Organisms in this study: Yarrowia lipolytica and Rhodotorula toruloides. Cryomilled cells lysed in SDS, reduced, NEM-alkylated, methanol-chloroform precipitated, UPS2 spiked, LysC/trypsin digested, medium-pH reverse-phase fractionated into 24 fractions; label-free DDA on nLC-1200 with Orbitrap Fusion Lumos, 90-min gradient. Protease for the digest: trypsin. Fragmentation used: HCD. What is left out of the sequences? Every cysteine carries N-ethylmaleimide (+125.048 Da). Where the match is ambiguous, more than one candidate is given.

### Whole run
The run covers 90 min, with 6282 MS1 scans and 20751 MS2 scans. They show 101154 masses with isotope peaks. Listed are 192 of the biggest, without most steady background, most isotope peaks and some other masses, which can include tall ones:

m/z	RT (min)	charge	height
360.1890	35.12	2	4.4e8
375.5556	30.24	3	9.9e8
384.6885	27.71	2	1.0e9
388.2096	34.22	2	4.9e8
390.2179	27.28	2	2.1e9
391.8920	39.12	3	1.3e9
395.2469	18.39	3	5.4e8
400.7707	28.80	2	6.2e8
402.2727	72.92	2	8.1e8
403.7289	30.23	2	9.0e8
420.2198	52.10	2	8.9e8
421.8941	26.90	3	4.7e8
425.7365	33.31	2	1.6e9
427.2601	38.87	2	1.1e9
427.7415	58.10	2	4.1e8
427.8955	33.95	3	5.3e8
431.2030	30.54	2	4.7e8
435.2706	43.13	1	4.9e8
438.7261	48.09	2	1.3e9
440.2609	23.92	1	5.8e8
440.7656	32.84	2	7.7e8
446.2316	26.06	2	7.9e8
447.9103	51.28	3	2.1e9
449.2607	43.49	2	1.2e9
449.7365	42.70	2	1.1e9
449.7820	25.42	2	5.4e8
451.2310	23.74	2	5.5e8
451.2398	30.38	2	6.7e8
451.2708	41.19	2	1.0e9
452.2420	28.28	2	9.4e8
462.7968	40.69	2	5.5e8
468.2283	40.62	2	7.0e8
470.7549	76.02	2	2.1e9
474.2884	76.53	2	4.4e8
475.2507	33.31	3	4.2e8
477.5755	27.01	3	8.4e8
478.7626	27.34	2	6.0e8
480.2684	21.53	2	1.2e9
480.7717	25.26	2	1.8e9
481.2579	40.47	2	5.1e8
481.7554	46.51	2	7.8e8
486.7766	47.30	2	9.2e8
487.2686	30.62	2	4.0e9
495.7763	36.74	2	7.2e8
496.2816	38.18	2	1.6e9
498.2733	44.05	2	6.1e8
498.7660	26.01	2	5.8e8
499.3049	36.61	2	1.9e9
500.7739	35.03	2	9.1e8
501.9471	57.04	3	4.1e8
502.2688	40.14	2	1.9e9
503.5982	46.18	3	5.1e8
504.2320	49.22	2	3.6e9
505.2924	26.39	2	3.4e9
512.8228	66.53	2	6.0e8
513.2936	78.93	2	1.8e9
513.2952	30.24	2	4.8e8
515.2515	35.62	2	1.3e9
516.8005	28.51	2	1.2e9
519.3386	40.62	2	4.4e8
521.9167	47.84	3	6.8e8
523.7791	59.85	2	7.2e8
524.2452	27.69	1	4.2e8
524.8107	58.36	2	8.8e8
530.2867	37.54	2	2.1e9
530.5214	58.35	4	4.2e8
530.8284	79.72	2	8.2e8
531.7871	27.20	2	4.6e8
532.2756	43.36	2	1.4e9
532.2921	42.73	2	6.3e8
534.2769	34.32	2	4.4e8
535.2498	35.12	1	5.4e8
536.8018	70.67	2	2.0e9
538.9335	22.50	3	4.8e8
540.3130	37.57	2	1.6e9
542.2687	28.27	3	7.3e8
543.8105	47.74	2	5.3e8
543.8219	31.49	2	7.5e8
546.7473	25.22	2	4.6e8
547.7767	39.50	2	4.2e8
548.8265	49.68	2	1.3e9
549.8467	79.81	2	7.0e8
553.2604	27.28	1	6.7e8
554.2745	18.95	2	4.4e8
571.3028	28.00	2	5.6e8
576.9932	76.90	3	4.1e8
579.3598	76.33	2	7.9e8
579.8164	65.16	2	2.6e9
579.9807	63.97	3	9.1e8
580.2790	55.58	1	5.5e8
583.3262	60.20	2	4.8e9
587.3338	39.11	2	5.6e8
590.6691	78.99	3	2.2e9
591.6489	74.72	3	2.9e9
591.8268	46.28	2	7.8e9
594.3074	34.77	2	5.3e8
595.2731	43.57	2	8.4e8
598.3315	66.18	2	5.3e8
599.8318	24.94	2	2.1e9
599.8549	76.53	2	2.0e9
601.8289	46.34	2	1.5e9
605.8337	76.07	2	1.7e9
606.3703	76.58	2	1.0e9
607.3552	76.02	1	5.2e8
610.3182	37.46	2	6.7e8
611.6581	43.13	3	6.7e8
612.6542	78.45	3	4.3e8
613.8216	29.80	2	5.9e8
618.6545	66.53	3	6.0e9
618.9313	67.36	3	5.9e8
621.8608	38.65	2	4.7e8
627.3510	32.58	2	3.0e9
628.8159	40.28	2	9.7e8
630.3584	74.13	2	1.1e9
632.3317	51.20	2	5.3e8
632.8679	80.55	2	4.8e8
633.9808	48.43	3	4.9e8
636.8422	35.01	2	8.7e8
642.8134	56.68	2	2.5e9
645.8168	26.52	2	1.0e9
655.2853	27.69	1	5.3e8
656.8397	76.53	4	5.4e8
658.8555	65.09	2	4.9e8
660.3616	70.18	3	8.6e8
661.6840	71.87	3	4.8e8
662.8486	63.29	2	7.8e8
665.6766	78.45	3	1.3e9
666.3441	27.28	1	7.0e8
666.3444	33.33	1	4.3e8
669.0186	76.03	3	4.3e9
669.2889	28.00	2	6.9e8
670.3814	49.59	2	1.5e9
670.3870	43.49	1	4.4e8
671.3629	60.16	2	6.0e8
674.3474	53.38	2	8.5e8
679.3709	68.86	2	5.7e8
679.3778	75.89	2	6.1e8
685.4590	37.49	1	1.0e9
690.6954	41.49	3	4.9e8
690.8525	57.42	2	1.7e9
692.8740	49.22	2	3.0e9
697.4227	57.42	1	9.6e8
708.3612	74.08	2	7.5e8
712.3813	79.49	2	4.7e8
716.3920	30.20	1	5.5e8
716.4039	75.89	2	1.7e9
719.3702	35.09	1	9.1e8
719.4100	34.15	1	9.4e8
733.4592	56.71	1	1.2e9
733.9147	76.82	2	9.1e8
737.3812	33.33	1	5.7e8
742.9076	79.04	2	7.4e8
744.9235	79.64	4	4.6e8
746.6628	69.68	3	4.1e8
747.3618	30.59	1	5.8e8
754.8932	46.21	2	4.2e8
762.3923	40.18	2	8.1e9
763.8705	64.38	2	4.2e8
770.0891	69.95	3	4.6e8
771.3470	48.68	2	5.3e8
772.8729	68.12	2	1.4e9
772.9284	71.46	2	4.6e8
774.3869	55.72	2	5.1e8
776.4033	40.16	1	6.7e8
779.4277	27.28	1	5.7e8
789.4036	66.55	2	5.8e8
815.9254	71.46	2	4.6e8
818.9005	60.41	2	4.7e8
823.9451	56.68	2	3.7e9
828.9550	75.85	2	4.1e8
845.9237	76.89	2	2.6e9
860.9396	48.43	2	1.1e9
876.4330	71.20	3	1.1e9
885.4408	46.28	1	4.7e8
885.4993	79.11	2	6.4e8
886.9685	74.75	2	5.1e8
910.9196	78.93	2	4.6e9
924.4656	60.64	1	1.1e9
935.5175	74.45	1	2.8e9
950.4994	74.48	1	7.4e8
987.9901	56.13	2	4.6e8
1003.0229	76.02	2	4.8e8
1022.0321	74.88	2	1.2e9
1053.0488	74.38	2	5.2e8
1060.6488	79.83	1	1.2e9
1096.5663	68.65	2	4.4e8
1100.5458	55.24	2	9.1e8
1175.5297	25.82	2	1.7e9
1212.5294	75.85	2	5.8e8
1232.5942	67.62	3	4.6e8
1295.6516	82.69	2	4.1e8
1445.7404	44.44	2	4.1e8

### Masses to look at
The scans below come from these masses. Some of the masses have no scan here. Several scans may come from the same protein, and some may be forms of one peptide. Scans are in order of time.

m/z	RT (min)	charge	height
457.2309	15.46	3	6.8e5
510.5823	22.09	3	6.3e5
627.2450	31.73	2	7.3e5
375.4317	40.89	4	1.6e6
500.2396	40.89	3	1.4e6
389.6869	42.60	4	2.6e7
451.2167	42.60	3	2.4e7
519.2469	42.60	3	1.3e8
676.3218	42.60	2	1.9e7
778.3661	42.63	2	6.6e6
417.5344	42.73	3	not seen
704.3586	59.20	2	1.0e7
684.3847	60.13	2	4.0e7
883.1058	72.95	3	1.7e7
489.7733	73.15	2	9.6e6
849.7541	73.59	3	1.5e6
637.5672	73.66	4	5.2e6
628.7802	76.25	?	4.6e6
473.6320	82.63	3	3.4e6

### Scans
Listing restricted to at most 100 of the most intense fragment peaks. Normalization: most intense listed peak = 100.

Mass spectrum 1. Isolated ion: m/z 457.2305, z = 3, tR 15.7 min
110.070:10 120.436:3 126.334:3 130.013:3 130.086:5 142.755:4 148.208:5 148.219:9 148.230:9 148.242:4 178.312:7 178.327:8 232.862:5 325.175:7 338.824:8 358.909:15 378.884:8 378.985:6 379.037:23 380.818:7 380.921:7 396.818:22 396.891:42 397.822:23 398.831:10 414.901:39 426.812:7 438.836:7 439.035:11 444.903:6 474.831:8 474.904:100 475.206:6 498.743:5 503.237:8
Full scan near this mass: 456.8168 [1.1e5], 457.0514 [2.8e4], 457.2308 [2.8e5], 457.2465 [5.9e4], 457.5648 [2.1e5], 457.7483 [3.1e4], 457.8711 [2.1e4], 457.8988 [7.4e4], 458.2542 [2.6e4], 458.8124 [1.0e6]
Sequence: not identified

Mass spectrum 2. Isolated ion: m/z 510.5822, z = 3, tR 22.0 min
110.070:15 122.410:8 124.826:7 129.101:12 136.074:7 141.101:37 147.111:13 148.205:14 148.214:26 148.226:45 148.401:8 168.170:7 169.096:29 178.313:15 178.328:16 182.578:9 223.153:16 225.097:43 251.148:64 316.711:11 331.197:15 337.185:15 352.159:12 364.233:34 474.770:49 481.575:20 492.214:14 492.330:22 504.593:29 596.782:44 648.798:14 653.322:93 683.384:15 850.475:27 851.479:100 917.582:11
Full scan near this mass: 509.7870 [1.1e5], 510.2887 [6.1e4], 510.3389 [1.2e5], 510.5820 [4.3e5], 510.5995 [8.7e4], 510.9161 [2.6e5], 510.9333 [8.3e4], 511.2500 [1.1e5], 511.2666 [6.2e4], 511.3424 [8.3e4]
Sequence: SHIADRDEQFPSK [fairly high]
Labelled peaks: 653.322 y11(2+), 596.782 y10(2+), 225.097 b2, 331.197 y3, 110.070 imm H, 648.798 b11(2+), 147.111 y1, 129.101 y1-H2O

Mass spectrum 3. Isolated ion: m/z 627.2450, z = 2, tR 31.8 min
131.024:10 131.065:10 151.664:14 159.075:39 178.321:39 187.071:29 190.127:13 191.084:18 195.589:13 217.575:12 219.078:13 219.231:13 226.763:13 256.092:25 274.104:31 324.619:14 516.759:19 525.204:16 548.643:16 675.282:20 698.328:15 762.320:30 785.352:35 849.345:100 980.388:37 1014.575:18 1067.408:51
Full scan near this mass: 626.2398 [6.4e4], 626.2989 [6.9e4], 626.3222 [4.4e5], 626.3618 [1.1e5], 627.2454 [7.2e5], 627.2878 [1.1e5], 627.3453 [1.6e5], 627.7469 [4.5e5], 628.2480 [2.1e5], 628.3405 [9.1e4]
Sequence: DASMSSYMM[Oxidation]SK [low] / DASMSSYM[Oxidation]MSK [low]
Positional isomers that this scan does not fully resolve.
Labelled peaks under the best match: 849.345 y7, 1067.408 y9, 159.075 a2, 980.388 y8, 785.352 y7-CH4SO, 274.104 b3, 762.320 y6, 187.071 b2, 256.092 b3-H2O, 675.282 y5, 191.084 internal SM-CO, 525.204 y9-H2O(2+), 219.078 internal SM

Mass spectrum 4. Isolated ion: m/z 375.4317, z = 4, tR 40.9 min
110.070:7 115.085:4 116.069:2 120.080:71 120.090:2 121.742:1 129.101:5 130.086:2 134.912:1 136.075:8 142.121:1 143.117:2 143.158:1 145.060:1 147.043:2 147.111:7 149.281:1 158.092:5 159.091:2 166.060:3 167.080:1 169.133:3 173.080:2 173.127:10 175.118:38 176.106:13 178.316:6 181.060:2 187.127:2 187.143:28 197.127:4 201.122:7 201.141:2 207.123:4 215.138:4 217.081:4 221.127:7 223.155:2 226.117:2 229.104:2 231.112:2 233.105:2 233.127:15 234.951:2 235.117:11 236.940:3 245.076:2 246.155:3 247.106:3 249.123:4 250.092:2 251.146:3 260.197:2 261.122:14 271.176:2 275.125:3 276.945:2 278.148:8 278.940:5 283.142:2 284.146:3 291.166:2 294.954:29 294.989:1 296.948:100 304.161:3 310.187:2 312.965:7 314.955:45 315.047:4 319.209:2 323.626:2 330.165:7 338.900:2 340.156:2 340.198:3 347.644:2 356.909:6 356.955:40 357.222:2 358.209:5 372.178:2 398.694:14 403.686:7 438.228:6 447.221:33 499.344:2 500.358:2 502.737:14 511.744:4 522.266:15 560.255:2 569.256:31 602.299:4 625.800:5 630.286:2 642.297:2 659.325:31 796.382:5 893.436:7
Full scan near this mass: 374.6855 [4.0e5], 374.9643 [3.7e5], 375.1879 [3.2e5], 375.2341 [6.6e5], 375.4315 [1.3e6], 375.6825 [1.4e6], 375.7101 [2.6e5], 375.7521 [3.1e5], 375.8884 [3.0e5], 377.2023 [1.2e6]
Sequence: FTLDEPHHFAER [high]
Labelled peaks: 120.080 imm F, 175.118 y1, 447.221 y7(2+), 569.256 y9(2+), 659.325 y5, 522.266 y4, 502.737 y8-H2O(2+), 398.694 y6(2+), 110.070 imm H, 221.127 a2, 893.436 y7, 330.165 y5(2+), 796.382 y6, 158.092 y1-NH3, 625.800 y10(2+), 511.744 y8(2+), 249.123 b2, 304.161 y2, 372.178 internal PHH, 642.297 y5-NH3, 231.112 b2-H2O, 560.255 y9-H2O(2+)

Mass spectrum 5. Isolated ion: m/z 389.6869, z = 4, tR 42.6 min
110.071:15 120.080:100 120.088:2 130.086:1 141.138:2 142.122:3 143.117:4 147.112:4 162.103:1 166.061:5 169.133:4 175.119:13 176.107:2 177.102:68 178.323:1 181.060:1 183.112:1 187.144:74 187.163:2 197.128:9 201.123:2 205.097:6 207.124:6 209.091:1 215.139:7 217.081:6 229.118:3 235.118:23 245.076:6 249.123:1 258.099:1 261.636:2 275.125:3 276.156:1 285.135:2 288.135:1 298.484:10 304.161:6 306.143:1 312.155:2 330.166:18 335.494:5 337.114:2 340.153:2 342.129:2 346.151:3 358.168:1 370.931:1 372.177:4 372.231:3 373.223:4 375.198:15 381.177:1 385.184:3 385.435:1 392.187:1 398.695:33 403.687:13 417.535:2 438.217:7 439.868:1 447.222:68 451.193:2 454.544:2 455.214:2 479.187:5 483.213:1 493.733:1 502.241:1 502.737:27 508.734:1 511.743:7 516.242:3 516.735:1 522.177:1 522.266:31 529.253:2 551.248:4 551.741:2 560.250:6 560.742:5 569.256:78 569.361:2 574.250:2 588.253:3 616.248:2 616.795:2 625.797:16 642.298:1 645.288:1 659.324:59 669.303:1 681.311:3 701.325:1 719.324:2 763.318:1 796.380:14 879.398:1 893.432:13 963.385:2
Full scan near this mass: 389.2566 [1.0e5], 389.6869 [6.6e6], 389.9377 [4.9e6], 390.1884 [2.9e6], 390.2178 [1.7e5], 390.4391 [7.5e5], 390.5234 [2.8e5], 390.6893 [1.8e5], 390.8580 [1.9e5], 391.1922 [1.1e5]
Relative to scan 4, this peptide measures about 57.02 Da heavier. Shared peaks include scan 4's y5(2+), y6, y6(2+), y7, y7(2+), y8(2+), y9(2+) and y10(2+). Moved by the same mass: scan 4's b2 to 306.143 (b3 here).
Sequence: GFTLDEPHHFAER [high]
Labelled peaks: 120.080 imm F, 569.256 y9(2+), 187.144 internal TL-CO, 447.222 y7(2+), 177.102 a2, 659.324 y5, 398.695 y6(2+), 522.266 y4, 502.737 y8-H2O(2+), 235.118 internal PH, 330.166 y5(2+), 625.797 y10(2+), 110.071 imm H, 375.198 y3, 796.380 y6, 893.432 y7, 175.119 y1, 298.484 y7(3+), 197.128 internal TL-H2O, 215.139 internal TL, 511.743 y8(2+), 438.217 y7-H2O(2+), 207.124 internal PH-CO, 560.250 y9-H2O(2+), 205.097 b2, 245.076 internal DE, 217.081 internal DE-CO, 304.161 y2, 479.187 internal DEPH, 560.742 y9-NH3(2+), 372.177 internal PHH, 385.184 precursor-H2O(4+), 516.242 b5-H2O, 229.118 internal LD, 275.125 internal HH, 285.135 internal HF, 719.324 internal PHHFAE, 261.636 y4(2+), 417.535 y10(3+), 455.214 internal LDEP, 201.123 internal LD-CO, 342.129 internal DEP, 616.795 y10-H2O(2+), 645.288 b6-H2O, 288.135 b3-H2O, 249.123 internal FT, 306.143 b3, 642.298 y5-NH3, 358.168 y3-NH3, 508.734 b9-H2O(2+), 879.398 b8-H2O, 385.435 precursor-H2O(4+) 13C

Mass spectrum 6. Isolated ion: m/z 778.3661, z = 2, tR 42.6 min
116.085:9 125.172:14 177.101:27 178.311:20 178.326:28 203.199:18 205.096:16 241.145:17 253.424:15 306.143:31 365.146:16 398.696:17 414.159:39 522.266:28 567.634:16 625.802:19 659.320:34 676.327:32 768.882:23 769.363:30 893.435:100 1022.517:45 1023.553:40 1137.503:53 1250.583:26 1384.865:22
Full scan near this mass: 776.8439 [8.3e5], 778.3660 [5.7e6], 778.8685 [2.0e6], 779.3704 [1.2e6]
Same neutral mass as scan 5, in a different charge state and at about the same time. The peaks in common include scan 5's b2, b3, y4, y5, y6(2+), y7 and y10(2+).
Sequence: GFTLDEPHHFAER [high]
Labelled peaks: 893.435 y7, 1137.503 y9, 659.320 y5, 676.327 y11(2+), 306.143 b3, 769.363 precursor-H2O(2+), 522.266 y4, 177.101 a2, 1250.583 y10, 625.802 y10(2+), 398.696 y6(2+), 205.096 b2

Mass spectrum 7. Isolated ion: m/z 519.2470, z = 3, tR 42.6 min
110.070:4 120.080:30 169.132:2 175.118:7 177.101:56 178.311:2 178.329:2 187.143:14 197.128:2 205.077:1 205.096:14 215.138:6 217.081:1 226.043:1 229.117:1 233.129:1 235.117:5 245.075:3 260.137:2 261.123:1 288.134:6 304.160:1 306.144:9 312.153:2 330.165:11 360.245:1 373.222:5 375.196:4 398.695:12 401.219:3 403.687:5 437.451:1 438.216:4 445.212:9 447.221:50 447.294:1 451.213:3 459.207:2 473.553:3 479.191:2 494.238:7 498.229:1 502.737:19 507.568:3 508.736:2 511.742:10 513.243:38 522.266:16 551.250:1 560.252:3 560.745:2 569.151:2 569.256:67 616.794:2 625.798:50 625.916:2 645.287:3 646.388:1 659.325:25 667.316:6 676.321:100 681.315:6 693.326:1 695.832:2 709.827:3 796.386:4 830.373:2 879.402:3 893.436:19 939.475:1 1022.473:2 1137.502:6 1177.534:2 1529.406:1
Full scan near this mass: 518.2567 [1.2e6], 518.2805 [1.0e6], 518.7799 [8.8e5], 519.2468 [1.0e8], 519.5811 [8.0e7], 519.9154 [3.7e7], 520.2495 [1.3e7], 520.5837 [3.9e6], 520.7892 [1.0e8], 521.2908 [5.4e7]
The same neutral mass as scan 5, in a different charge state and at about the same time. Recurring here: that scan's y5(2+), y6, y6(2+), y7, y7(2+), y8(2+), y9(2+) and y10(2+).
Sequence: GFTLDEPHHFAER [high]
Labelled peaks: 676.321 y11(2+), 569.256 y9(2+), 177.101 a2, 625.798 y10(2+), 447.221 y7(2+), 513.243 precursor-H2O(3+), 120.080 imm F, 659.325 y5, 502.737 y8-H2O(2+), 893.436 y7, 522.266 y4, 205.096 b2, 187.143 internal TL-CO, 398.695 y6(2+), 330.165 y5(2+), 511.742 y8(2+), 306.144 b3, 175.118 y1, 667.316 y11-H2O(2+), 288.134 b3-H2O, 215.138 internal TL, 1137.502 y9, 235.117 internal PH, 796.386 y6, 110.070 imm H, 438.216 y7-H2O(2+), 375.196 y3, 451.213 y11(3+), 245.075 internal DE, 401.219 b4-H2O, 645.287 b6-H2O, 879.402 b8-H2O, 560.252 y9-H2O(2+), 560.745 y9-NH3(2+), 197.128 internal TL-H2O, 508.736 b9-H2O(2+), 616.794 y10-H2O(2+), 459.207 internal TLDE, 1022.473 y8, 304.160 y2, 217.081 internal DE-CO, 229.117 internal LD

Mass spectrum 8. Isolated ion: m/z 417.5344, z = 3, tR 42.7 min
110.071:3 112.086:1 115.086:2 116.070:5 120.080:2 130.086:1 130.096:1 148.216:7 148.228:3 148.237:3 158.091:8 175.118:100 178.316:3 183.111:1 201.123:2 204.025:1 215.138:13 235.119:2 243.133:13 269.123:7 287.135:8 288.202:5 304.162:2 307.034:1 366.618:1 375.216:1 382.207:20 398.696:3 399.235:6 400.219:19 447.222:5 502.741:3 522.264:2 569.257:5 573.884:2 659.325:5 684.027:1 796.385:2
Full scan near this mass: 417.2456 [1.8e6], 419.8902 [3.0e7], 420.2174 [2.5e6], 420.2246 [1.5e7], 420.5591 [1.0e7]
Relative to scan 4, this peptide measures about 248.12 Da lighter. Recurring here: scan 4's y1, y2, y4, y5, y6, y6(2+), y7(2+) and y9(2+).
Sequence: LDEPHHFAER [high]
Labelled peaks: 175.118 y1, 287.135 y2-NH3, 158.091 y1-NH3, 659.325 y5, 447.222 y7(2+), 569.257 y9(2+), 502.741 y8-H2O(2+), 110.071 imm H, 398.696 y6(2+), 522.264 y4, 201.123 a2, 304.162 y2, 235.119 internal PH, 120.080 imm F, 796.385 y6, 112.086 imm R-NH3

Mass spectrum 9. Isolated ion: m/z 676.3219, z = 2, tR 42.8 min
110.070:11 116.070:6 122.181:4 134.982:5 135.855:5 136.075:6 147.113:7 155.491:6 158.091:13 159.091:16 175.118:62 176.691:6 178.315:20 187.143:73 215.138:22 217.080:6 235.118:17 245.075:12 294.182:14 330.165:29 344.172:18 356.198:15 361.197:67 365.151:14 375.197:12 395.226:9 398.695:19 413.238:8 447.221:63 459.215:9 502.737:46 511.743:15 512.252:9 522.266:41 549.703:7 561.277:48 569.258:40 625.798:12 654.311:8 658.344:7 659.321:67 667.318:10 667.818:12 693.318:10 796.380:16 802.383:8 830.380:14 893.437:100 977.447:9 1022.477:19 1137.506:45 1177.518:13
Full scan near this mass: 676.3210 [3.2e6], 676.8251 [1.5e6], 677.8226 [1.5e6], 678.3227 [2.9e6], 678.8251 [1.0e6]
Compared with scan 8, this peptide measures about 101.05 Da heavier. The peaks in common include scan 8's y1, y4, y5, y6, y6(2+), y7(2+) and y9(2+).
Sequence: TLDEPHHFAER [high]
Labelled peaks: 893.437 y7, 187.143 a2, 659.321 y5, 447.221 y7(2+), 175.118 y1, 502.737 y8-H2O(2+), 1137.506 y9, 522.266 y4, 569.258 y9(2+), 330.165 b3, 215.138 b2, 1022.477 y8, 398.695 y6(2+), 235.118 internal PH, 796.380 y6, 511.743 y8(2+), 830.380 b7, 158.091 y1-NH3, 1177.518 b10, 625.798 y10(2+), 667.818 precursor-H2O(2+) 13C, 245.075 internal DE, 375.197 y3, 110.070 imm H, 667.318 precursor-H2O(2+), 693.318 b6, 977.447 b8, 802.383 a7, 217.080 internal DE-CO

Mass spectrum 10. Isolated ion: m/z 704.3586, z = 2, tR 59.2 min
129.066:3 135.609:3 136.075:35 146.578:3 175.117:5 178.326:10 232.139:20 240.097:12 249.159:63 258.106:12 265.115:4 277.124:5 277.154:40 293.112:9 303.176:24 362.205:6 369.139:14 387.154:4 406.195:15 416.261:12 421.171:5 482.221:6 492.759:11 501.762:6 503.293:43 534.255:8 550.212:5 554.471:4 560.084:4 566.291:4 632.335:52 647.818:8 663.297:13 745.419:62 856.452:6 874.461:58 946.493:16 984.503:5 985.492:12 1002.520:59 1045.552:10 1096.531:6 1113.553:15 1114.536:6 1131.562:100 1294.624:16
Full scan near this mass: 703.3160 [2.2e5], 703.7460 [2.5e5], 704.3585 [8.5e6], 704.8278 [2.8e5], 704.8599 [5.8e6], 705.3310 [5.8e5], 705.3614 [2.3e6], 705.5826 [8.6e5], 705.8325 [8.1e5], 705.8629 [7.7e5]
Sequence: LYEQELESIAGR [high]
Labelled peaks: 1131.562 y10, 249.159 a2, 745.419 y7, 1002.520 y9, 874.461 y8, 632.335 y6, 503.293 y5, 277.154 b2, 136.075 imm Y, 303.176 y3, 232.139 y2, 1294.624 y11, 406.195 b3, 1113.553 y10-H2O, 663.297 b5, 416.261 y4, 258.106 internal EQ, 240.097 internal EQ-H2O, 985.492 y9-NH3, 492.759 y9-H2O(2+), 293.112 internal YE, 534.255 b4, 647.818 y11(2+), 501.762 y9(2+), 1114.536 y10-NH3, 856.452 y8-H2O, 175.117 y1, 984.503 y9-H2O, 550.212 internal YEQE, 421.171 internal YEQ, 129.066 internal AG

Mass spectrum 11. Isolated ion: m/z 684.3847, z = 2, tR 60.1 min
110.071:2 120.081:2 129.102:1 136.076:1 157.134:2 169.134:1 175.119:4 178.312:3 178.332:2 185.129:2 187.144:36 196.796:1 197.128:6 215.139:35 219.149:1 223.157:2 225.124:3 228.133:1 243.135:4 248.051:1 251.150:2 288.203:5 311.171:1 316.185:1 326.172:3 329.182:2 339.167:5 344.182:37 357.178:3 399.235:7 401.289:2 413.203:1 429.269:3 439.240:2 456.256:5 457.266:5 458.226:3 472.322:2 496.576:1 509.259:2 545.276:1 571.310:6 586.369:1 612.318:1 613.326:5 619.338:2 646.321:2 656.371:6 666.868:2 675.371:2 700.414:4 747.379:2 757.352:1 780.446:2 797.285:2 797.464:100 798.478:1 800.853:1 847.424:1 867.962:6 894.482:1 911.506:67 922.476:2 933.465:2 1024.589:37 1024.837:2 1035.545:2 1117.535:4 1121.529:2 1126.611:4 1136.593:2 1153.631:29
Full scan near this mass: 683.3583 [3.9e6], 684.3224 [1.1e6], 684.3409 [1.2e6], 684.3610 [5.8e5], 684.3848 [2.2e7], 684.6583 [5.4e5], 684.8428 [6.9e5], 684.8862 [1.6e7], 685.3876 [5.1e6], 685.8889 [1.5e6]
Sequence: TLEINPNNAIIR [high]
Labelled peaks: 797.464 y7, 911.506 y8, 344.182 b3, 1024.589 y9, 187.144 a2, 215.139 b2, 1153.631 y10, 399.235 y7(2+), 197.128 b2-H2O, 571.310 b5, 457.266 b4, 456.256 y8(2+), 339.167 internal EIN-H2O, 288.203 y2, 700.414 y6, 175.119 y1, 243.135 internal LE, 429.269 a4, 357.178 internal EIN, 326.172 b3-H2O, 225.124 internal LE-H2O, 157.134 internal AI-CO, 472.322 y4, 401.289 y3, 185.129 internal AI, 894.482 y8-NH3, 228.133 internal IN, 586.369 y5, 316.185 a3

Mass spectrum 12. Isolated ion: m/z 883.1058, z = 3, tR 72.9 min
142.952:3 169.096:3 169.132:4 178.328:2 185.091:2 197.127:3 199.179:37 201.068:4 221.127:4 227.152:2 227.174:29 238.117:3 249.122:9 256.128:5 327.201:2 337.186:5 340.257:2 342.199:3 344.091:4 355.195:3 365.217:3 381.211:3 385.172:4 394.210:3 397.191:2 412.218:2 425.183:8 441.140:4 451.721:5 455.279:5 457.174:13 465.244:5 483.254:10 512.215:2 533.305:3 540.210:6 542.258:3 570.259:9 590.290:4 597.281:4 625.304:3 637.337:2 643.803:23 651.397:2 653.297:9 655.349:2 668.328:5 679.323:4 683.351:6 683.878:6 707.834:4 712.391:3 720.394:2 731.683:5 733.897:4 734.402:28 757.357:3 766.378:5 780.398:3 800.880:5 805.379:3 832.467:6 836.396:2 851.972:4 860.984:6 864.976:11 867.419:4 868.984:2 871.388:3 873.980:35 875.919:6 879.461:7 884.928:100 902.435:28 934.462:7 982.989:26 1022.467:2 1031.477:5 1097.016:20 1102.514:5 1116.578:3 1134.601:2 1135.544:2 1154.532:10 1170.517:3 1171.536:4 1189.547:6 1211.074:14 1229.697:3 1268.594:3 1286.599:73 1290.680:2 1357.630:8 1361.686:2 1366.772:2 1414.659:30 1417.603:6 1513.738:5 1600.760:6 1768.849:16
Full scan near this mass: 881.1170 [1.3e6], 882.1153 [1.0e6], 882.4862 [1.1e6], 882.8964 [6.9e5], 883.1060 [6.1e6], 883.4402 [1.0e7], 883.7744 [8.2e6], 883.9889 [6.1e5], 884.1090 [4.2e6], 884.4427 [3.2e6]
Sequence: IILDCPVPASVGAPSAEPHASESFK [high]
Labelled peaks: 884.928 y18(2+), 1286.599 y12, 199.179 a2, 1414.659 y14, 227.174 b2, 902.435 y8, 982.989 y20(2+), 643.803 y12(2+), 1097.016 y21(2+), 1768.849 y18, 1211.074 y23(2+), 457.174 internal LDC, 1154.532 y22(2+), 483.254 internal PASVGA, 570.259 internal ILDC, 425.183 internal CPV, 1357.630 y13, 934.462 y19(2+), 879.461 b7, 1600.760 y16, 875.919 y18-H2O(2+), 540.210 internal DCPV, 683.351 b5, 1189.547 y11, 455.279 b4, 256.128 internal PAS, 800.880 y16(2+), 451.721 y8(2+), 1102.514 y10, 1031.477 y9, 668.328 y6, 1513.738 y15, 169.132 internal PV-CO, 597.281 y5, 385.172 internal PSAE, 1171.536 y11-H2O, 344.091 internal DC, 441.140 internal DCP, 707.834 y14(2+), 679.323 y13(2+), 1116.578 b10-H2O, 365.217 internal PVPA, 1268.594 y12-H2O, 238.117 internal PAS-H2O, 757.357 y15(2+), 169.096 internal PA, 381.211 y3, 780.398 b6, 355.195 internal VPAS, 197.127 internal PV, 805.379 y7, 342.199 internal ILD, 1290.680 b12, 340.257 b3, 1134.601 b10, 836.396 y17(2+), 412.218 internal PASVG, 655.349 a5, 185.091 internal PS

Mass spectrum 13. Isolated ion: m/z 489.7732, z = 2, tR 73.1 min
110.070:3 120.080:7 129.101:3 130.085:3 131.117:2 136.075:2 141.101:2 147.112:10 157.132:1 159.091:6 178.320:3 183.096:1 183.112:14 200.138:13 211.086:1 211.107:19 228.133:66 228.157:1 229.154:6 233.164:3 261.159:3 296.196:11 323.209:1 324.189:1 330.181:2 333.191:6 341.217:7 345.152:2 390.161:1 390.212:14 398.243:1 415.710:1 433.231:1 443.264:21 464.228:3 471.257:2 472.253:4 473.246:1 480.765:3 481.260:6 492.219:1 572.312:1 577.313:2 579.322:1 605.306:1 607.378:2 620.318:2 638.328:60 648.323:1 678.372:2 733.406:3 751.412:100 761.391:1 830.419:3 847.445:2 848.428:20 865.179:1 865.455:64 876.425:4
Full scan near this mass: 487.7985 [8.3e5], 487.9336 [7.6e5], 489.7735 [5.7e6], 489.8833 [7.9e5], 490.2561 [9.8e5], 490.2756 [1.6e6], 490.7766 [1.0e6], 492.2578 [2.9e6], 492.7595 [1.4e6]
Sequence: LNLFTGWK [high]
Labelled peaks: 751.412 y6, 228.133 b2, 865.455 y7, 638.328 y5, 848.428 y7-NH3, 211.107 b2-NH3, 390.212 y3, 200.138 a2, 147.112 y1, 120.080 imm F, 341.217 b3, 333.191 y2, 481.260 precursor-NH3(2+), 159.091 imm W, 129.101 y1-H2O, 233.164 internal LF-CO, 261.159 internal LF, 733.406 y6-H2O, 130.085 y1-NH3, 480.765 precursor-H2O(2+), 345.152 internal TGW, 620.318 y5-H2O, 471.257 b4-NH3, 847.445 y7-H2O, 572.312 b5-NH3, 324.189 b3-NH3, 473.246 y4-H2O, 433.231 y7(2+), 323.209 b3-H2O, 492.219 internal FTGW

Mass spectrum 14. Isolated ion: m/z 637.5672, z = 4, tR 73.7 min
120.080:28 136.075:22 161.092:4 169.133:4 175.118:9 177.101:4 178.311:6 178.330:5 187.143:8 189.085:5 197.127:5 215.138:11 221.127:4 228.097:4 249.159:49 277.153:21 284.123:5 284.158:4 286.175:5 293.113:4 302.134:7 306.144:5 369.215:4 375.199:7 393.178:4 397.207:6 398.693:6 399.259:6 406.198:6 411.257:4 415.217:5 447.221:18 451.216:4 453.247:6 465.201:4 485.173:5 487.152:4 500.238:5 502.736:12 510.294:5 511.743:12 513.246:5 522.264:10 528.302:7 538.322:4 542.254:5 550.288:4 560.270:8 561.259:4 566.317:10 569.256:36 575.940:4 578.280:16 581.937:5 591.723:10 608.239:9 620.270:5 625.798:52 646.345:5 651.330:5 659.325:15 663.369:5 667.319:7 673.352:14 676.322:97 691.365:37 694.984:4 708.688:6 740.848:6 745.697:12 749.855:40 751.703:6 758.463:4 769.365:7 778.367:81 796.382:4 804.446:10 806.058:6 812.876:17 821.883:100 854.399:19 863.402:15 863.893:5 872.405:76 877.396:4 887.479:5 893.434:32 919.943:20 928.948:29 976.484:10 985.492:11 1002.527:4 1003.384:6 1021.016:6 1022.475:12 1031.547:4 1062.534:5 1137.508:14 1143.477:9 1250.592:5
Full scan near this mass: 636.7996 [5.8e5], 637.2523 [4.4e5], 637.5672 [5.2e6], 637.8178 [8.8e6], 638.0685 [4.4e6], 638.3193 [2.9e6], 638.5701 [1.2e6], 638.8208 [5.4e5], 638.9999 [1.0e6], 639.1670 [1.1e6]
Compared with scan 7, this peptide measures about 991.52 Da heavier. Shared peaks include scan 7's y7(2+), y8, y8(2+), y9, y9(2+), y10(2+), y11(2+) and y11(3+).
Sequence: LYETALLTSGFTLDEPHHFAER [high]
Labelled peaks: 821.883 y14(2+), 676.322 y11(2+), 778.367 y13(2+), 872.405 y15(2+), 625.798 y10(2+), 249.159 a2, 749.855 y12(2+), 691.365 b6, 569.256 y9(2+), 893.434 y7, 928.948 y16(2+), 120.080 imm F, 136.075 imm Y, 277.153 b2, 919.943 y16-H2O(2+), 447.221 y7(2+), 812.876 y14-H2O(2+), 578.280 b5, 659.325 y5, 863.402 y15-H2O(2+), 1137.508 y9, 673.352 b6-H2O, 511.743 y8(2+), 502.736 y8-H2O(2+), 1022.475 y8, 215.138 internal LT, 985.492 y17(2+), 522.264 y4, 976.484 y17-H2O(2+), 804.446 b7, 175.118 y1, 187.143 internal LT-CO, 560.270 b5-H2O, 302.134 internal ETA, 375.199 y3, 769.365 y13-H2O(2+), 667.319 y11-H2O(2+), 1021.016 y18(2+), 398.693 y6(2+), 399.259 internal TALL, 740.848 y12-H2O(2+), 406.198 b3, 286.175 internal TAL, 663.369 a6, 1250.592 y10, 415.217 internal ETAL, 1062.534 y19-H2O(2+), 500.238 y12(3+), 189.085 internal TS, 581.937 y15(3+), 306.144 internal GFT, 887.479 b8-H2O, 284.123 internal ETA-H2O, 863.893 y15-NH3(2+), 197.127 internal LT-H2O, 796.382 y6, 550.288 a5, 1031.547 b10-H2O, 293.113 internal YE, 393.178 internal TSGF, 451.216 y11(3+), 161.092 internal TS-CO

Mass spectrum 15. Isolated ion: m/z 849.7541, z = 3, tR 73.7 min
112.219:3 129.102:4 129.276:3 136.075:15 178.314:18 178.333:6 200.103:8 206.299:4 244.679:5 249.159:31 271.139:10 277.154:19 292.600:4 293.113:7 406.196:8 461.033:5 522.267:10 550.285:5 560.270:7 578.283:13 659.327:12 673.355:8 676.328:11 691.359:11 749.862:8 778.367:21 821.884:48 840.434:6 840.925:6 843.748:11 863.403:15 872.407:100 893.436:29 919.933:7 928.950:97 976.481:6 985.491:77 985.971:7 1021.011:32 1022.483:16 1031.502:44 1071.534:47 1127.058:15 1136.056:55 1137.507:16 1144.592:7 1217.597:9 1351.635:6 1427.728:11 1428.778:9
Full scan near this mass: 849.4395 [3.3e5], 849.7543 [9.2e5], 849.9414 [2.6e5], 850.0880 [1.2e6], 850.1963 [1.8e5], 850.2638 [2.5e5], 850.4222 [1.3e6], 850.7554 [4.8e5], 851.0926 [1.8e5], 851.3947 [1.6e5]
Same neutral mass as scan 14, at another charge and at about the same time. Shared peaks include scan 14's y11(2+), y12(2+), y13(2+), y14(2+), y15(2+), y16(2+), y17(2+) and y18(2+).
Sequence: LYETALLTSGFTLDEPHHFAER [high]
Labelled peaks: 872.407 y15(2+), 928.950 y16(2+), 985.491 y17(2+), 1136.056 y20(2+), 821.884 y14(2+), 1071.534 y19(2+), 1021.011 y18(2+), 249.159 a2, 893.436 y7, 778.367 y13(2+), 277.154 b2, 1022.483 y8, 1137.507 y9, 136.075 imm Y, 1127.058 y20-H2O(2+), 863.403 y15-H2O(2+), 578.283 b5, 659.327 y5, 843.748 precursor-H2O(3+), 691.359 b6, 676.328 y11(2+), 522.267 y4, 1217.597 y21(2+), 406.196 b3, 749.862 y12(2+), 673.355 b6-H2O, 293.113 internal YE, 560.270 b5-H2O, 1351.635 y11, 976.481 y17-H2O(2+), 550.285 a5

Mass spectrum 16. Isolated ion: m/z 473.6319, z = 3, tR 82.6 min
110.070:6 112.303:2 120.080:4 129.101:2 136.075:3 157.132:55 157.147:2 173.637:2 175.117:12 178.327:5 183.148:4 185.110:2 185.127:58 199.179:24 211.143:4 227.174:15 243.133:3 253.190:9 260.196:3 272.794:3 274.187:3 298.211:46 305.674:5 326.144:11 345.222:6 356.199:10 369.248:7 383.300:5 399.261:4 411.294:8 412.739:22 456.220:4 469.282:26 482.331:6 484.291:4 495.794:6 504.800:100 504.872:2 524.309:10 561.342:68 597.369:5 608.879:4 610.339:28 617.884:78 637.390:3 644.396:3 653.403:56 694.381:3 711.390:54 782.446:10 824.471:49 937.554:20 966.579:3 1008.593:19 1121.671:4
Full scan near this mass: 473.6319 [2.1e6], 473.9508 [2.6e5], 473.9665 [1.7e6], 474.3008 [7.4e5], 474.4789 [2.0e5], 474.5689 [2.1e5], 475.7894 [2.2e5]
Sequence: LALLAILTHQAVR [high]
Labelled peaks: 504.800 y9(2+), 617.884 y11(2+), 561.342 y10(2+), 185.127 b2, 653.403 y12(2+), 157.132 a2, 711.390 y6, 824.471 y7, 298.211 b3, 610.339 y5, 469.282 y8(2+), 199.179 internal LL-CO, 412.739 y7(2+), 937.554 y8, 1008.593 y9, 227.174 internal LL, 175.117 y1, 356.199 y6(2+), 411.294 b4, 369.248 internal ALLA, 345.222 y3, 110.070 imm H, 482.331 b5, 495.794 y9-H2O(2+), 383.300 a4, 305.674 y5(2+), 399.261 internal AILT, 608.879 y11-H2O(2+), 1121.671 y10, 644.396 y12-H2O(2+), 274.187 y2

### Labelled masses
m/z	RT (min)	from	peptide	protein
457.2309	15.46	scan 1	unlabelled	-
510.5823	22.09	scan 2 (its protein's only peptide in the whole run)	SHIADRDEQFPSK	BY PROTMAP: gi|472580375|gb|EMS18182.1| telomeric DNA binding protein [Rhodosporidium toruloides NP11] gi|647402902|emb|CDR49088.1| RHTO0S23e00386g1_1 [Rhodosporidium toruloides] (A0A0K3CD09) (rests on one peptide)
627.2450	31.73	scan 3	DASMSSYMM[Oxidation]SK (site uncertain)	Hsp90 protein-domain containing protein (A0A2S9ZWY4)
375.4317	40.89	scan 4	FTLDEPHHFAER	Hsp90 protein-domain containing protein (A0A2S9ZWY4)
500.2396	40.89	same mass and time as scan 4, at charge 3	FTLDEPHHFAER	Hsp90 protein-domain containing protein (A0A2S9ZWY4)
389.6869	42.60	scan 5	GFTLDEPHHFAER	Hsp90 protein-domain containing protein (A0A2S9ZWY4)
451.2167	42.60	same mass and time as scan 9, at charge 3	TLDEPHHFAER	Hsp90 protein-domain containing protein (A0A2S9ZWY4)
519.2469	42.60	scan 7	GFTLDEPHHFAER	Hsp90 protein-domain containing protein (A0A2S9ZWY4)
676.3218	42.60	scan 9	TLDEPHHFAER	Hsp90 protein-domain containing protein (A0A2S9ZWY4)
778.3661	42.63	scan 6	GFTLDEPHHFAER	Hsp90 protein-domain containing protein (A0A2S9ZWY4)
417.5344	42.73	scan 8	LDEPHHFAER	Hsp90 protein-domain containing protein (A0A2S9ZWY4)
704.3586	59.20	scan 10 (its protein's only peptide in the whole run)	LYEQELESIAGR	Vacuolar-sorting protein SNF7 (A0A511KFP8) (rests on one peptide)
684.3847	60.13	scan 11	TLEINPNNAIIR	Hsp90 protein-domain containing protein (A0A2S9ZWY4)
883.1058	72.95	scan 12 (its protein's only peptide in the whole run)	IILDCPVPASVGAPSAEPHASESFK	Cytochrome P450 (A0A0K3CAX2) (rests on one peptide)
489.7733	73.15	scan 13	LNLFTGWK	Phosphoglycerate mutase (A0A0K3CRQ8)
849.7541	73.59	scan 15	LYETALLTSGFTLDEPHHFAER	Hsp90 protein-domain containing protein (A0A2S9ZWY4)
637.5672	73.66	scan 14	LYETALLTSGFTLDEPHHFAER	Hsp90 protein-domain containing protein (A0A2S9ZWY4)
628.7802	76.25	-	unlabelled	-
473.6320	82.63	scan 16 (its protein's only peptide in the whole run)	LALLAILTHQAVR	FGENESH: predicted gene_6.312 protein (A0A0K3CCP4) (rests on one peptide)

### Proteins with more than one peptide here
- Scans 3, 4, 5, 6, 7, 8, 9, 11, 14 and 15: 7 peptides of Hsp90 protein-domain containing protein (AAT19DRAFT_11492, A0A2S9ZWY4). These scans cover residues 688-698, 700-711 and 733-754 of its 797 residues.